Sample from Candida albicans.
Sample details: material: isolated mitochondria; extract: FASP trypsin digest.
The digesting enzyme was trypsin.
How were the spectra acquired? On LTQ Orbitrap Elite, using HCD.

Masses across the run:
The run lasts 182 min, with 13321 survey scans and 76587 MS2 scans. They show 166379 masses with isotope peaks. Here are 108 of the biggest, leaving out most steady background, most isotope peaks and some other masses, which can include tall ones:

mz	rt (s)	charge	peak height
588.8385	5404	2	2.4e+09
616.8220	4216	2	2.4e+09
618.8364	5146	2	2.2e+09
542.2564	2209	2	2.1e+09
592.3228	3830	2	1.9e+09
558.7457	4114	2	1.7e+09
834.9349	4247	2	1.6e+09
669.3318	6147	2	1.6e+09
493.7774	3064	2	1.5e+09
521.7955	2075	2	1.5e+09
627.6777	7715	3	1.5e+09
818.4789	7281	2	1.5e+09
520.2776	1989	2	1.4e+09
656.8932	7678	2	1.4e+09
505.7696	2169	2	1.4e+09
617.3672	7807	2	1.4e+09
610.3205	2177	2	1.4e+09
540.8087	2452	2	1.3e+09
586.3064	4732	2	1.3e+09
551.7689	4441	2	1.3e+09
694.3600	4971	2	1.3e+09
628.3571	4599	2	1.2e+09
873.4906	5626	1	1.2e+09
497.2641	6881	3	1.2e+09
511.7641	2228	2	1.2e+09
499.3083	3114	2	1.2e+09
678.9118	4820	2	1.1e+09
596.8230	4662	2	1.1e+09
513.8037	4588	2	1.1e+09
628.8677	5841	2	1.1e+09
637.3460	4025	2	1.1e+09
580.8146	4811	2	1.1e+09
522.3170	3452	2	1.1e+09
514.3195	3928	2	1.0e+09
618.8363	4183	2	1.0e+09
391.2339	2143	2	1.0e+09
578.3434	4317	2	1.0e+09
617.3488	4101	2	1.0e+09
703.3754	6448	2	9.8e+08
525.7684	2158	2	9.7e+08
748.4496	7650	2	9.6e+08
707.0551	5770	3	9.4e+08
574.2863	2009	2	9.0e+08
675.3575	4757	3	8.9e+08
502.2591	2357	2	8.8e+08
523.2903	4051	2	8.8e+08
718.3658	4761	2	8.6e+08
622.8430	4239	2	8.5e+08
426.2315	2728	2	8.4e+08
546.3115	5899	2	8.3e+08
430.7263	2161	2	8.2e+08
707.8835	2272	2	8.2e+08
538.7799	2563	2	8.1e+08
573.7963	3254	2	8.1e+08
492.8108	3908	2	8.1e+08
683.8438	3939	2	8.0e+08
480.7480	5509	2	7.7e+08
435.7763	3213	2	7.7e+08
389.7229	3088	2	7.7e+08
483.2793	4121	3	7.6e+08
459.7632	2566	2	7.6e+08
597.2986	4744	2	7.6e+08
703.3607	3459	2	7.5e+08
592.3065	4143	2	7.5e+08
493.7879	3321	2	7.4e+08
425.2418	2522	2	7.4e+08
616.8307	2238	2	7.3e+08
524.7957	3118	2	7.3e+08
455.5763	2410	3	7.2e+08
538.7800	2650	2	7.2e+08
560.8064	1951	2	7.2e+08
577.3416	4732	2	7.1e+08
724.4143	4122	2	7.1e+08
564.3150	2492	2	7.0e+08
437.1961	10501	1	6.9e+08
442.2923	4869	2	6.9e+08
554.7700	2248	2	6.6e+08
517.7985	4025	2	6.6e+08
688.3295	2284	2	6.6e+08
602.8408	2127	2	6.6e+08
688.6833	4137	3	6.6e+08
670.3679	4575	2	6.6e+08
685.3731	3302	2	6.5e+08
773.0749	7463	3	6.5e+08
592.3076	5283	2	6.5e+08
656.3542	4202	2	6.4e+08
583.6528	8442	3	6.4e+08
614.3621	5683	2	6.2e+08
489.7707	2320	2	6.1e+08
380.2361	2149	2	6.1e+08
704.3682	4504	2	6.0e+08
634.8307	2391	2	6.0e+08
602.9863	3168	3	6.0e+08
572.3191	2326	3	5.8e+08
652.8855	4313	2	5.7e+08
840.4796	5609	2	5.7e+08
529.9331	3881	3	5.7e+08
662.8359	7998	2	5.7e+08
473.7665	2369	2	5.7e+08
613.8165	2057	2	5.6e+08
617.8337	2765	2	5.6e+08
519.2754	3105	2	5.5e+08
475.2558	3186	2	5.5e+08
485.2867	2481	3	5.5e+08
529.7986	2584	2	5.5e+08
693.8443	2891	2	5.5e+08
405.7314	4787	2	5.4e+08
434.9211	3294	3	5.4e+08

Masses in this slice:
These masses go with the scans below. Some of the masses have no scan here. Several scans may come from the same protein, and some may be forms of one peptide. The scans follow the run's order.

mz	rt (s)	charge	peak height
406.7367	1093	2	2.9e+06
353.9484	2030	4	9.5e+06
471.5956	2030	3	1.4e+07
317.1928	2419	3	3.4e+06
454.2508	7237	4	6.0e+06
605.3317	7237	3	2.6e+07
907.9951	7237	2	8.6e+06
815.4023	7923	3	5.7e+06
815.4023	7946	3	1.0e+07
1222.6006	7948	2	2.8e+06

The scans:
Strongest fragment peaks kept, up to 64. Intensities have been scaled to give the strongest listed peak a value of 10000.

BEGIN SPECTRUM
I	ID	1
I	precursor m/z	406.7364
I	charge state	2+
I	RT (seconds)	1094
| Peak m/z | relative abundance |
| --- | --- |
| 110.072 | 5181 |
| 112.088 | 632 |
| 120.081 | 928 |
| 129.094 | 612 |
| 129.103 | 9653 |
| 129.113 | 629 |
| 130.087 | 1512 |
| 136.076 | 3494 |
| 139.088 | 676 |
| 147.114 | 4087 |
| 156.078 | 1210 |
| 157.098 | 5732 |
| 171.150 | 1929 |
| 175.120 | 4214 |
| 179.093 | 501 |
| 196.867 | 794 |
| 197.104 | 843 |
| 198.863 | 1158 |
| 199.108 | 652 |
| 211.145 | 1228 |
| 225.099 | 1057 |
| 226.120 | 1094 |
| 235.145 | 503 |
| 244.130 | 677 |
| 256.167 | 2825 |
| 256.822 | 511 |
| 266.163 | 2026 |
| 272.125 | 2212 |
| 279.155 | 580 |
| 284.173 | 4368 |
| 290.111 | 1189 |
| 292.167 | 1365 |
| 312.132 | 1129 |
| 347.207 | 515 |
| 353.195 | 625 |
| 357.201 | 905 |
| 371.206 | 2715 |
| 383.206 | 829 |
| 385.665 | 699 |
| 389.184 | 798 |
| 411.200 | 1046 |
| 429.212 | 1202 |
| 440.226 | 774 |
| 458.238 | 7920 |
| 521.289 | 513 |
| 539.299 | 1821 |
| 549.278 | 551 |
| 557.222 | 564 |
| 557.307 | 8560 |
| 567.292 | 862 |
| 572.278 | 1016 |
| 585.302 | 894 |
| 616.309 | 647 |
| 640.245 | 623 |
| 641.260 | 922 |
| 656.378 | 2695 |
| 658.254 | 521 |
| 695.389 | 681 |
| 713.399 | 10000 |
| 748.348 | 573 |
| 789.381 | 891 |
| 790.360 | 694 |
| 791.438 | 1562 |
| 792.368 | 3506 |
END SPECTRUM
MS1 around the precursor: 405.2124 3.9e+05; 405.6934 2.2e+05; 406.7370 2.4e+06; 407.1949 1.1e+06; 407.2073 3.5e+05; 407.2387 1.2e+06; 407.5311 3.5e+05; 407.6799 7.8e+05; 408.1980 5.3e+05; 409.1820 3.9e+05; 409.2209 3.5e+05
Labelled peaks:
- y7, 713.399
- a2, 129.103
- y5, 557.307
- y4, 458.238
- b2, 157.098
- immonium H, 110.072
- y2, 284.173
- y1, 147.114
- b3, 256.167
- y3, 371.206
- y6, 656.378
- y2-H2O, 266.163
- y5-H2O, 539.299
- y1-NH3, 130.087
- internal SSH, 312.132
- internal SH, 225.099
- internal VSSH, 411.200
- y7^2, 357.201
- internal SH-CO, 197.104
- y4-H2O, 440.226
- y7-H2O, 695.389
- b2-H2O, 139.088
- y3-H2O, 353.195
- y5^2, 279.155
Top hit: VGVVSSHK, very strong
Protein: Dolichyl-diphosphooligosaccharide--protein glycosyltransferase subunit 1 (OST1, A0A1D8PK87)

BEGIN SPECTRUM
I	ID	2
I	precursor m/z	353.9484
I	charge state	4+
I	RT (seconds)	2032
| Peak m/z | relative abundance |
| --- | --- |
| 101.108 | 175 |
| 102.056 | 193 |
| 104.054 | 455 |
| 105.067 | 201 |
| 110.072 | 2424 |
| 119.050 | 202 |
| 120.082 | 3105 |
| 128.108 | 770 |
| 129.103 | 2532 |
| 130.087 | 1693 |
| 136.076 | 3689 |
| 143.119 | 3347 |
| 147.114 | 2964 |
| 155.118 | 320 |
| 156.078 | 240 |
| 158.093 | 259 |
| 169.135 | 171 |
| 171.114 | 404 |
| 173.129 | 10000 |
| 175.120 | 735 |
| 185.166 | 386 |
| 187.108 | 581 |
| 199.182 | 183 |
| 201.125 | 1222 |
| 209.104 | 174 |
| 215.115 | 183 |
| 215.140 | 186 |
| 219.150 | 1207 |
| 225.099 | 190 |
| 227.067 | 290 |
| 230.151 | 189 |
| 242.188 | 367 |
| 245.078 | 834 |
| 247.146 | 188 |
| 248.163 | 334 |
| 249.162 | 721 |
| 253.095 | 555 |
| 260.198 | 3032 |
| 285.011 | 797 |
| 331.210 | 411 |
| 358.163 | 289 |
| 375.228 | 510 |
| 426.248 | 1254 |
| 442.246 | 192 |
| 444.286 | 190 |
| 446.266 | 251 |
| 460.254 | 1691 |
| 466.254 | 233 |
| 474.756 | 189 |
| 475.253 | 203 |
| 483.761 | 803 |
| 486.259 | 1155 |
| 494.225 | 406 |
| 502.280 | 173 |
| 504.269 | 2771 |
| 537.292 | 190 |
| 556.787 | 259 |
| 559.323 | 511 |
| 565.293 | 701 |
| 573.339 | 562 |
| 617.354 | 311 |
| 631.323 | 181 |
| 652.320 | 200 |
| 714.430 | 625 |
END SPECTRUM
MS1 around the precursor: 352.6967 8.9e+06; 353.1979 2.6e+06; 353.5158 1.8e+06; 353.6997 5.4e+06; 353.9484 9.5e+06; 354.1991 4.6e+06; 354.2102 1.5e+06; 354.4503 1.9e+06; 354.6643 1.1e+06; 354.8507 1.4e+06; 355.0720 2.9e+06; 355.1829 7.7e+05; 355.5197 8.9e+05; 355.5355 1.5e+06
Labelled peaks:
- immonium Y, 136.076
- a2, 143.119
- y1, 147.114
- y1-H2O, 129.103
- immonium H, 110.072
- y1-NH3, 130.087
- y7^2, 426.248
- y8^2, 483.761
- y9^2, 565.293
- y6, 714.430
- b2, 171.114
- y2, 248.163
- y8-NH3^2, 475.253
- y4, 444.286
- y2-H2O, 230.151
- y8-H2O^2, 474.756
- immonium K, 101.108
Top hit: GLLYDHNRPVTK, very strong
Protein: Dolichyl-diphosphooligosaccharide--protein glycosyltransferase subunit 1 (OST1, A0A1D8PK87)

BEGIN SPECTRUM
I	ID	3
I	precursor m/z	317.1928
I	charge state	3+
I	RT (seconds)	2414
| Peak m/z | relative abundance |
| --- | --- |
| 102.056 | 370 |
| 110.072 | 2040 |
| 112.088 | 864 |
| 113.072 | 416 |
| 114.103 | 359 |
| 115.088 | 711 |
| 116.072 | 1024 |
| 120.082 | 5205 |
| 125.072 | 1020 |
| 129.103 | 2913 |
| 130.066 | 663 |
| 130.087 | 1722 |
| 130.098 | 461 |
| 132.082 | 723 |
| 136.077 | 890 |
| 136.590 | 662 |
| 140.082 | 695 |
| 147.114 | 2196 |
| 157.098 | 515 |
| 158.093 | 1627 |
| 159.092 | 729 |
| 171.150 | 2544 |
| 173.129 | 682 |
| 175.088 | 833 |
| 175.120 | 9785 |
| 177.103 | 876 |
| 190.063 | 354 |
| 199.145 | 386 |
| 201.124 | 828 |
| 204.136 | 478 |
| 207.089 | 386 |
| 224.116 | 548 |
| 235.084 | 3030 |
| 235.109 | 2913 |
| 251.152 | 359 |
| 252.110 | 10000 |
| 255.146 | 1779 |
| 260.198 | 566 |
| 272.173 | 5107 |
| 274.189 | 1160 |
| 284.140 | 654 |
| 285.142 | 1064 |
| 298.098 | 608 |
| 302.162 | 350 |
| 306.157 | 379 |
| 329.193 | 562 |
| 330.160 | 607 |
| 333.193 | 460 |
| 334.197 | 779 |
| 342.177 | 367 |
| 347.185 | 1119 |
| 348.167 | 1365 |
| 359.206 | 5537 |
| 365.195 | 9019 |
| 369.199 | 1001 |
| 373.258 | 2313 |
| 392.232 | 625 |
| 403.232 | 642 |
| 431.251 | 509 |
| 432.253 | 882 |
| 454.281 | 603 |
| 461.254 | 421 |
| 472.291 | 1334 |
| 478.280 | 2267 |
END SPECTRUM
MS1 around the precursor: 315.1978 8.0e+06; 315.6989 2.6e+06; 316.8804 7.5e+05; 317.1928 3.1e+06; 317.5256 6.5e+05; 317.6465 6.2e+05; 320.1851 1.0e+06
Labelled peaks:
- b2, 252.110
- y1, 175.120
- b3, 365.195
- y3, 359.206
- y2, 272.173
- b2-NH3, 235.084
- b4, 478.280
- immonium H, 110.072
- y2-NH3, 255.146
- y1-NH3, 158.093
- b3-NH3, 348.167
- y4, 472.291
- b3-H2O, 347.185
- immonium R-NH3, 112.088
- internal LS, 201.124
- internal LS-CO, 173.129
- y2^2, 136.590
- y4-H2O, 454.281
- a2, 224.116
- b4-NH3, 461.254
- y3-NH3, 342.177
- internal HL, 251.152
Top hit: NHLLLSPR, very strong
Protein: Dolichyl-diphosphooligosaccharide--protein glycosyltransferase subunit 1 (OST1, A0A1D8PK87)

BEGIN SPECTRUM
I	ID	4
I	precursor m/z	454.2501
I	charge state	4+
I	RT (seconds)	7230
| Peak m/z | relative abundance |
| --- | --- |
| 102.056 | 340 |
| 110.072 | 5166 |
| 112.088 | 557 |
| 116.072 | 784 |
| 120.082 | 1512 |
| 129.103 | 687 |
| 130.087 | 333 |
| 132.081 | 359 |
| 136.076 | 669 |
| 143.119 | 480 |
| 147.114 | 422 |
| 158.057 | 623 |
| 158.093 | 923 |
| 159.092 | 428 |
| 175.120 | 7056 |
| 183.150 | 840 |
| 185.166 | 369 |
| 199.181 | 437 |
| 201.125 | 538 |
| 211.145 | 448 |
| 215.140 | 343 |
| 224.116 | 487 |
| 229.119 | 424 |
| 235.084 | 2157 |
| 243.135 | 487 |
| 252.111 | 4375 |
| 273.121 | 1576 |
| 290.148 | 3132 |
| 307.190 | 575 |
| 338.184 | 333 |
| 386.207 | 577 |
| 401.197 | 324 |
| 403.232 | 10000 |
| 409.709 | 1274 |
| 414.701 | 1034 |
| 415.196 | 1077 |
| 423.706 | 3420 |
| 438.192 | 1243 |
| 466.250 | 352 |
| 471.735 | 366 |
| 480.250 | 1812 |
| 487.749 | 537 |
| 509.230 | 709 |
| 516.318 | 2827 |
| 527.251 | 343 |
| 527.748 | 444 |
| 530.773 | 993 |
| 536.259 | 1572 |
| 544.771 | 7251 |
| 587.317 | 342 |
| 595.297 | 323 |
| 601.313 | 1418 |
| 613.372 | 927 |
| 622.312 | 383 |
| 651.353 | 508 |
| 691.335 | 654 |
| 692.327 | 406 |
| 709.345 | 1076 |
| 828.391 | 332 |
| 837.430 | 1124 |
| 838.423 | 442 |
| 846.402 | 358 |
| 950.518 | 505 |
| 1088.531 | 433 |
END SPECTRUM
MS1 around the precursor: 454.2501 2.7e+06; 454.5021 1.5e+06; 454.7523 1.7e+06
Labelled peaks:
- y3, 403.232
- b9^2, 544.771
- y1, 175.120
- immonium H, 110.072
- b2, 252.111
- b7^2, 423.706
- y2, 290.148
- y4, 516.318
- b2-NH3, 235.084
- b8^2, 480.250
- y2-NH3, 273.121
- b9-NH3^2, 536.259
- b10^2, 601.313
- b3, 438.192
- b7-NH3^2, 415.196
- b6, 709.345
- b7-H2O^2, 414.701
- y5, 613.372
- y1-NH3, 158.093
- internal LP-CO, 183.150
- b4, 509.230
- b6-H2O, 691.335
- y3-NH3, 386.207
- y5^2, 307.190
- immonium R-NH3, 112.088
- internal LS, 201.125
- internal LE, 243.135
- a2, 224.116
- internal LP, 211.145
- b9, 1088.531
- immonium W, 159.092
- internal LD, 229.119
- b5, 622.312
- b8-NH3^2, 471.735
- b7, 846.402
- internal LE-CO, 215.140
- immonium E, 102.056
- internal LSH, 338.184
- b7-H2O, 828.391
Top hit: NHWALSHLELPLLDR, very strong
Protein: Dolichyl-diphosphooligosaccharide--protein glycosyltransferase subunit 1 (OST1, A0A1D8PK87)

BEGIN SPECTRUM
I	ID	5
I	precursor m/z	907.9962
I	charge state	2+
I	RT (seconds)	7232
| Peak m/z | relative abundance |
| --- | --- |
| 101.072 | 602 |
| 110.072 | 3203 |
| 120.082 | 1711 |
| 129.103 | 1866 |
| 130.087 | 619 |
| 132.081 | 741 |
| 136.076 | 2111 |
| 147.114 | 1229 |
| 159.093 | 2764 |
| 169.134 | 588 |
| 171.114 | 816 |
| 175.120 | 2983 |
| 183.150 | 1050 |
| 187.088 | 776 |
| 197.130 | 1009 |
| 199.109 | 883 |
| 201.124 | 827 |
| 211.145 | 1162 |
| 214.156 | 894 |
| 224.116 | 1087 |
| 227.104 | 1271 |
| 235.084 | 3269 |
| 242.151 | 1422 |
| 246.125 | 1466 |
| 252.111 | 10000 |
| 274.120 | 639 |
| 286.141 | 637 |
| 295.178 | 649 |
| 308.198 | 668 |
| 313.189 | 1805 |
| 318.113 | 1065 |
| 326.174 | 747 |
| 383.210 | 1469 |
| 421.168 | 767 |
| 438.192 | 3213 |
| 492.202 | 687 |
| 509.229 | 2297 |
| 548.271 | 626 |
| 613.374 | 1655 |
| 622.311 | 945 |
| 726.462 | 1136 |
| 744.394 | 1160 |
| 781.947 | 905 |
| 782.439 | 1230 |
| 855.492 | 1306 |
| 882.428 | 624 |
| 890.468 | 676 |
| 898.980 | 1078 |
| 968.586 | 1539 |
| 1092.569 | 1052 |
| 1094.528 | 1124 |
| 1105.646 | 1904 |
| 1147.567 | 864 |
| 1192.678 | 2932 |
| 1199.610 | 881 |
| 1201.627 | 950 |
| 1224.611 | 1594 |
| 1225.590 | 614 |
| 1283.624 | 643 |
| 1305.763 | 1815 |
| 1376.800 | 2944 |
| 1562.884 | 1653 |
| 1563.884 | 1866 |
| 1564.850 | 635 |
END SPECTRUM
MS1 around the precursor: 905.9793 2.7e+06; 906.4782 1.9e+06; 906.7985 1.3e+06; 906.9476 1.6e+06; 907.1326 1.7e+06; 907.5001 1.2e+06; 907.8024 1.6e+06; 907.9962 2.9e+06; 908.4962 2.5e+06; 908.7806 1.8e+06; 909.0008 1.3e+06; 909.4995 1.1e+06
Labelled peaks:
- b2, 252.111
- b2-NH3, 235.084
- b3, 438.192
- immonium H, 110.072
- y1, 175.120
- y12, 1376.800
- y10, 1192.678
- immonium W, 159.093
- b4, 509.229
- y9, 1105.646
- y13 iso1, 1563.884
- y11, 1305.763
- y5, 613.374
- y13, 1562.884
- y8, 968.586
- y7, 855.492
- internal LP, 211.145
- y6, 726.462
- a2, 224.116
- precursor-NH3^2, 898.980
- internal LP-CO, 183.150
- b10, 1201.627
- b5, 622.311
- y13^2, 781.947
- internal LS, 201.124
- b3-NH3, 421.168
- b4-NH3, 492.202
Top hit: NHWALSHLELPLLDR picked at isotope +1, very strong
Protein: Dolichyl-diphosphooligosaccharide--protein glycosyltransferase subunit 1 (OST1, A0A1D8PK87)

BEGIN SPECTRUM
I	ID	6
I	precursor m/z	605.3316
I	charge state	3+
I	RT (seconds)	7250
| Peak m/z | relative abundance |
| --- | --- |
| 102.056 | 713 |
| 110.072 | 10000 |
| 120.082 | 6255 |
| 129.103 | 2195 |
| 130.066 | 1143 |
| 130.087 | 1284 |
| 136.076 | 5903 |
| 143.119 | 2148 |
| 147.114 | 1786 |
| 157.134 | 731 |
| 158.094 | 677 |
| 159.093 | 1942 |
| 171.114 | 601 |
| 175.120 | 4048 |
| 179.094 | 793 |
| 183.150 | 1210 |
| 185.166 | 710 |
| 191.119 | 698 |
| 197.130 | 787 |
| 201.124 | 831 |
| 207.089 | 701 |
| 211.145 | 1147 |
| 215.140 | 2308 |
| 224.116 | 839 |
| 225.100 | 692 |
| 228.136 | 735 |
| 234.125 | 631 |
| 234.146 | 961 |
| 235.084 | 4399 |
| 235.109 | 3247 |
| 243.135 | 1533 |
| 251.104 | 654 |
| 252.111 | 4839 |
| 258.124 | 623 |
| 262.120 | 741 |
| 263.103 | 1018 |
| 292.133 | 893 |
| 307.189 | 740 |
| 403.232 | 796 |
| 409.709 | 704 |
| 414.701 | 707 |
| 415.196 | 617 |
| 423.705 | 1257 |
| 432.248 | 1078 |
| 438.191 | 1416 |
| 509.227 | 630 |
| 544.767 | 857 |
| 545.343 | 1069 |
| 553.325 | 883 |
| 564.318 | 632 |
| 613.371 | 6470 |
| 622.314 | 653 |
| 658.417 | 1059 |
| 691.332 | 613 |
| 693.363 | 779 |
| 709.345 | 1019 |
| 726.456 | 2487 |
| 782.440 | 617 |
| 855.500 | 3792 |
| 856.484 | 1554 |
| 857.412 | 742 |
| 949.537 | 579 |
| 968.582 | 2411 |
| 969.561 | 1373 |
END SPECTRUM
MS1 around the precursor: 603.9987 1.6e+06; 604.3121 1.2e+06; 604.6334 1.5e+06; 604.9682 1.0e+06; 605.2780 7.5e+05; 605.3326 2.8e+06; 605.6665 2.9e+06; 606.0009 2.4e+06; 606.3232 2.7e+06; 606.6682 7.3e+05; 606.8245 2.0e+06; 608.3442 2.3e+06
Same neutral mass as scan 4, in a different charge state and at about the same time. The peaks in common include that scan's b5, b6, b7^2, b9^2, y1, y3, y5 and y5^2.
Labelled peaks:
- immonium H, 110.072
- y5, 613.371
- b2, 252.111
- b2-NH3, 235.084
- y1, 175.120
- y7, 855.500
- y6, 726.456
- y8, 968.582
- internal LE-CO, 215.140
- immonium W, 159.093
- internal LE, 243.135
- b3, 438.191
- b7^2, 423.705
- internal LP-CO, 183.150
- internal LP, 211.145
- b6, 709.345
- y9^2, 553.325
- b9^2, 544.767
- a2, 224.116
- internal LS, 201.124
- y3, 403.232
- y5^2, 307.189
- immonium E, 102.056
- b7-H2O^2, 414.701
- internal SH-H2O, 207.089
- internal SH, 225.100
- y1-NH3, 158.094
- b5, 622.314
- b4, 509.227
- internal WA, 258.124
- b7-NH3^2, 415.196
- b6-H2O, 691.332
Top hit: NHWALSHLELPLLDR, very strong
Protein: Dolichyl-diphosphooligosaccharide--protein glycosyltransferase subunit 1 (OST1, A0A1D8PK87)

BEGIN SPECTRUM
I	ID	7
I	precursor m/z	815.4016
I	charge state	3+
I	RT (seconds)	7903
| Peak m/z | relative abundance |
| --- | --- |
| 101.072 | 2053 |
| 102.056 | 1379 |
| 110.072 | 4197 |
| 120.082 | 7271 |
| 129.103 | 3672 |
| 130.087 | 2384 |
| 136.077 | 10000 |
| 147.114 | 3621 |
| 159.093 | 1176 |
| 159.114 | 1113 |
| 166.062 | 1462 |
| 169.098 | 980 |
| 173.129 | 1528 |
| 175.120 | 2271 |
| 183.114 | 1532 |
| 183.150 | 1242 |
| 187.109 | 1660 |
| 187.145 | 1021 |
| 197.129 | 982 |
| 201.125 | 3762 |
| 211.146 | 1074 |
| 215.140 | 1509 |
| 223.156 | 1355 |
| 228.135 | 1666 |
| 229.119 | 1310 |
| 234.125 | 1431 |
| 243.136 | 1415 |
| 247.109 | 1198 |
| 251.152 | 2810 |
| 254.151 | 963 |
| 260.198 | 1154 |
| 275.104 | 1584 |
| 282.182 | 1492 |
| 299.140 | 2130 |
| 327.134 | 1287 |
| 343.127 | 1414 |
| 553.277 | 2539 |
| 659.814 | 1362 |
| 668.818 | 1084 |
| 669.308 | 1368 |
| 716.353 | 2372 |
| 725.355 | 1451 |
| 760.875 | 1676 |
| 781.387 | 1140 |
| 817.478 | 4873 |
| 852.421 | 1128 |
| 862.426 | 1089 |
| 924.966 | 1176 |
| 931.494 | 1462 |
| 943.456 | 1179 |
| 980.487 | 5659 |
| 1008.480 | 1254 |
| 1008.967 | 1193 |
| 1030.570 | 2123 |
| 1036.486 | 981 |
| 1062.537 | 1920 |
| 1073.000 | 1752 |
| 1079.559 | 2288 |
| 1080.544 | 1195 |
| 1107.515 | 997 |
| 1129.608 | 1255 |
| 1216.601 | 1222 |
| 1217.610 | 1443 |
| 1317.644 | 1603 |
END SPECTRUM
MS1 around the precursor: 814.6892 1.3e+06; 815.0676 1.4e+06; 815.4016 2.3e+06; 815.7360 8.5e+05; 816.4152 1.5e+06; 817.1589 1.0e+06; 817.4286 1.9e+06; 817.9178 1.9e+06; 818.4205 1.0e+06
Labelled peaks:
- immonium Y, 136.077
- immonium F, 120.082
- y10, 980.487
- immonium H, 110.072
- internal SI, 201.125
- y5, 553.277
- y11, 1079.559
- y1, 175.120
- internal YY-CO, 299.140
- y11-NH3, 1062.537
- b13^2, 760.875
- internal VGA, 228.135
- b2, 187.109
- y13, 1317.644
- internal SI-H2O, 183.114
- internal SI-CO, 173.129
- internal LT, 215.140
- b3-H2O, 282.182
- y12 iso1, 1217.610
- internal IE, 243.136
- immonium E, 102.056
- internal LD, 229.119
- internal YY, 327.134
- y12, 1216.601
- b19-H2O^2, 1008.967
- y17^2, 943.456
- y7, 781.387
- y8, 852.421
- a2, 159.114
- internal LT-CO, 187.145
- internal LT-H2O, 197.129
- b2-H2O, 169.098
Top hit: VSIEEYYELTHVGAALDSGFSR picked at isotope +1, very strong
Protein: Dolichyl-diphosphooligosaccharide--protein glycosyltransferase subunit 1 (OST1, A0A1D8PK87)

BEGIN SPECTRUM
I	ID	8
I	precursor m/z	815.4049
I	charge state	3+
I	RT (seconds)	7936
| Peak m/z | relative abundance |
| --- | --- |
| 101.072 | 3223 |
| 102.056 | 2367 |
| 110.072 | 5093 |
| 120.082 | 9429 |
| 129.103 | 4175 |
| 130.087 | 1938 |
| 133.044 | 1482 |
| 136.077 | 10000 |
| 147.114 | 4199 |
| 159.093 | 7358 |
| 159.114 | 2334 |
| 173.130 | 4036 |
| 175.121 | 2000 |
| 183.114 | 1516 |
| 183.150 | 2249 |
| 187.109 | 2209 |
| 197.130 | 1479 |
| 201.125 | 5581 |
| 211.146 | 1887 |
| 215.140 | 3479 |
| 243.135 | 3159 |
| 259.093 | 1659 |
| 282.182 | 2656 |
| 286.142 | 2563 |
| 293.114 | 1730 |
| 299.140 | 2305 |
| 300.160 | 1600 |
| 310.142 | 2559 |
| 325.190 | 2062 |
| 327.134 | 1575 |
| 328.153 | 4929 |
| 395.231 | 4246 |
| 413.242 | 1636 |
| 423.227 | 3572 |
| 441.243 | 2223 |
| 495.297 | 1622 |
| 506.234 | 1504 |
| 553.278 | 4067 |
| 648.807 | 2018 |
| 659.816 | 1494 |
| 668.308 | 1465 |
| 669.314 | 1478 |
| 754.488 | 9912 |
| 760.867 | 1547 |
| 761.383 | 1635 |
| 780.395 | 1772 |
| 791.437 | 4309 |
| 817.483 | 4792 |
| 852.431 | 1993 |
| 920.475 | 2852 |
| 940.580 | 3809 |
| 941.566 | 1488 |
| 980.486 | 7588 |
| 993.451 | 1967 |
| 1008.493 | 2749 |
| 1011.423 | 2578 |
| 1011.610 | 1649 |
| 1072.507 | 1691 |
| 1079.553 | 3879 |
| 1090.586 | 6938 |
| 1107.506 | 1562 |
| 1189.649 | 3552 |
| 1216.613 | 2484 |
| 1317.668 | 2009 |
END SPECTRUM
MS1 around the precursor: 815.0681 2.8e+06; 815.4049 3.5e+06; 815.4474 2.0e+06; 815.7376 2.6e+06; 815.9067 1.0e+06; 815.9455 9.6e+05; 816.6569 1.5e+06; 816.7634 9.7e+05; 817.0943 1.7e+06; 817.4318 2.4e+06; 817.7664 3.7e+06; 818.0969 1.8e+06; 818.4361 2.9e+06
Labelled peaks:
- immonium Y, 136.077
- immonium F, 120.082
- y10, 980.486
- immonium H, 110.072
- y5, 553.278
- y11, 1079.553
- b3-H2O, 282.182
- y12, 1216.613
- immonium E, 102.056
- a2, 159.114
- b2, 187.109
- y13, 1317.668
- y1, 175.121
- y8, 852.431
- y15^2, 780.395
- y19^2, 1072.507
- internal ALD, 300.160
- b13^2, 760.867
- y6 iso1, 669.314
- y6, 668.308
Top hit: VSIEEYYELTHVGAALDSGFSR picked at isotope +1, very strong
Protein: Dolichyl-diphosphooligosaccharide--protein glycosyltransferase subunit 1 (OST1, A0A1D8PK87)

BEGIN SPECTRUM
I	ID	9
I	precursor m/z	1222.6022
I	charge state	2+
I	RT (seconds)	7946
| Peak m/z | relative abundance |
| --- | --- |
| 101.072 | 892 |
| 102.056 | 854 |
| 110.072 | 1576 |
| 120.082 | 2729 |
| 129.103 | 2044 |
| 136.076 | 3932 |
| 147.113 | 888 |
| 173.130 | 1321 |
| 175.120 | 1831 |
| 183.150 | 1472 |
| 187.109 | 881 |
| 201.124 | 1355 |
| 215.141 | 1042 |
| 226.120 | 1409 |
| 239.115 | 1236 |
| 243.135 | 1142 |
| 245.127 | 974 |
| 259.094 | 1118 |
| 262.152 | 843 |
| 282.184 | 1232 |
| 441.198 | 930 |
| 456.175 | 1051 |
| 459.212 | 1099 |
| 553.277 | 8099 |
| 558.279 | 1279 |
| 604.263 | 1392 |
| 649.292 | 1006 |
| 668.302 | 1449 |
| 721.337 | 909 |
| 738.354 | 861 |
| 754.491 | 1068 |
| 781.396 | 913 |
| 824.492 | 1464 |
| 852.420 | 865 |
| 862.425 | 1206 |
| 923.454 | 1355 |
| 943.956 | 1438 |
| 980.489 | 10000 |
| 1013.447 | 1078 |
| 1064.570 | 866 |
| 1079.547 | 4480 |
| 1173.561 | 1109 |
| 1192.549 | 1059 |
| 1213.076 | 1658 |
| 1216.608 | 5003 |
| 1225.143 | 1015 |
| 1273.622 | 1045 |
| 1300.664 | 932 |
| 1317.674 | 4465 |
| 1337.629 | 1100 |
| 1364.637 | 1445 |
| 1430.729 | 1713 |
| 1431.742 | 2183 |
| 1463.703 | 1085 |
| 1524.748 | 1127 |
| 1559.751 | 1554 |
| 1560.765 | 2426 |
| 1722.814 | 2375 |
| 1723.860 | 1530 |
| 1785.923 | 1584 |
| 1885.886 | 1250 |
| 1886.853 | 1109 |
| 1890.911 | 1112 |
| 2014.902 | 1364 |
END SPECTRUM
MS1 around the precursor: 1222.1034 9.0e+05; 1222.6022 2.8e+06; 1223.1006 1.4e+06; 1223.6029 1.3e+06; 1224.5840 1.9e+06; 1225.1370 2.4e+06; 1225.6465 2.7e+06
Labelled peaks:
- y10, 980.489
- y5, 553.277
- y12, 1216.608
- y11, 1079.547
- y13, 1317.674
- immonium Y, 136.076
- immonium F, 120.082
- y15 iso1, 1560.765
- y16, 1722.814
- y14 iso1, 1431.742
- y1, 175.120
- y14, 1430.729
- precursor-H2O^2, 1213.076
- immonium H, 110.072
- y15, 1559.751
- y6, 668.302
- b11, 1364.637
- internal SI, 201.124
- y9, 923.454
- internal SI-CO, 173.130
- b5, 558.279
- y17, 1885.886
- internal TH, 239.115
- b3-H2O, 282.184
- internal IE, 243.135
- internal EE, 259.094
- b17, 1890.911
- internal SIEE, 459.212
- b12, 1463.703
- b8, 1013.447
- internal EYY, 456.175
- internal LT, 215.141
- y2-NH3, 245.127
- y7, 781.396
- b6, 721.337
- b2, 187.109
- y8, 852.420
- immonium E, 102.056
- y2, 262.152
Top hit: VSIEEYYELTHVGAALDSGFSR picked at isotope +1, very strong
Protein: Dolichyl-diphosphooligosaccharide--protein glycosyltransferase subunit 1 (OST1, A0A1D8PK87)

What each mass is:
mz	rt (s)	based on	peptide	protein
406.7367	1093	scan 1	VGVVSSHK	OST1
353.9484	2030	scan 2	GLLYDHNRPVTK	OST1
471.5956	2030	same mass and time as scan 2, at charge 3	GLLYDHNRPVTK	OST1
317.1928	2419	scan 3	NHLLLSPR	OST1
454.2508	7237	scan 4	NHWALSHLELPLLDR	OST1
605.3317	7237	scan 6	NHWALSHLELPLLDR	OST1
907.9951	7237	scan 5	NHWALSHLELPLLDR picked at isotope +1	OST1
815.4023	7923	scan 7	VSIEEYYELTHVGAALDSGFSR picked at isotope +1	OST1
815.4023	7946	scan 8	VSIEEYYELTHVGAALDSGFSR picked at isotope +1	OST1
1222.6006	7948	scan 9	VSIEEYYELTHVGAALDSGFSR picked at isotope +1	OST1

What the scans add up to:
- Scans 1, 2, 3, 4, 5, 6, 7, 8 and 9: 5 peptides of Dolichyl-diphosphooligosaccharide--protein glycosyltransferase subunit 1 (OST1, A0A1D8PK87). These scans cover residues 216-227, 245-266, 279-293, 304-311 and 315-322 of its 470 residues.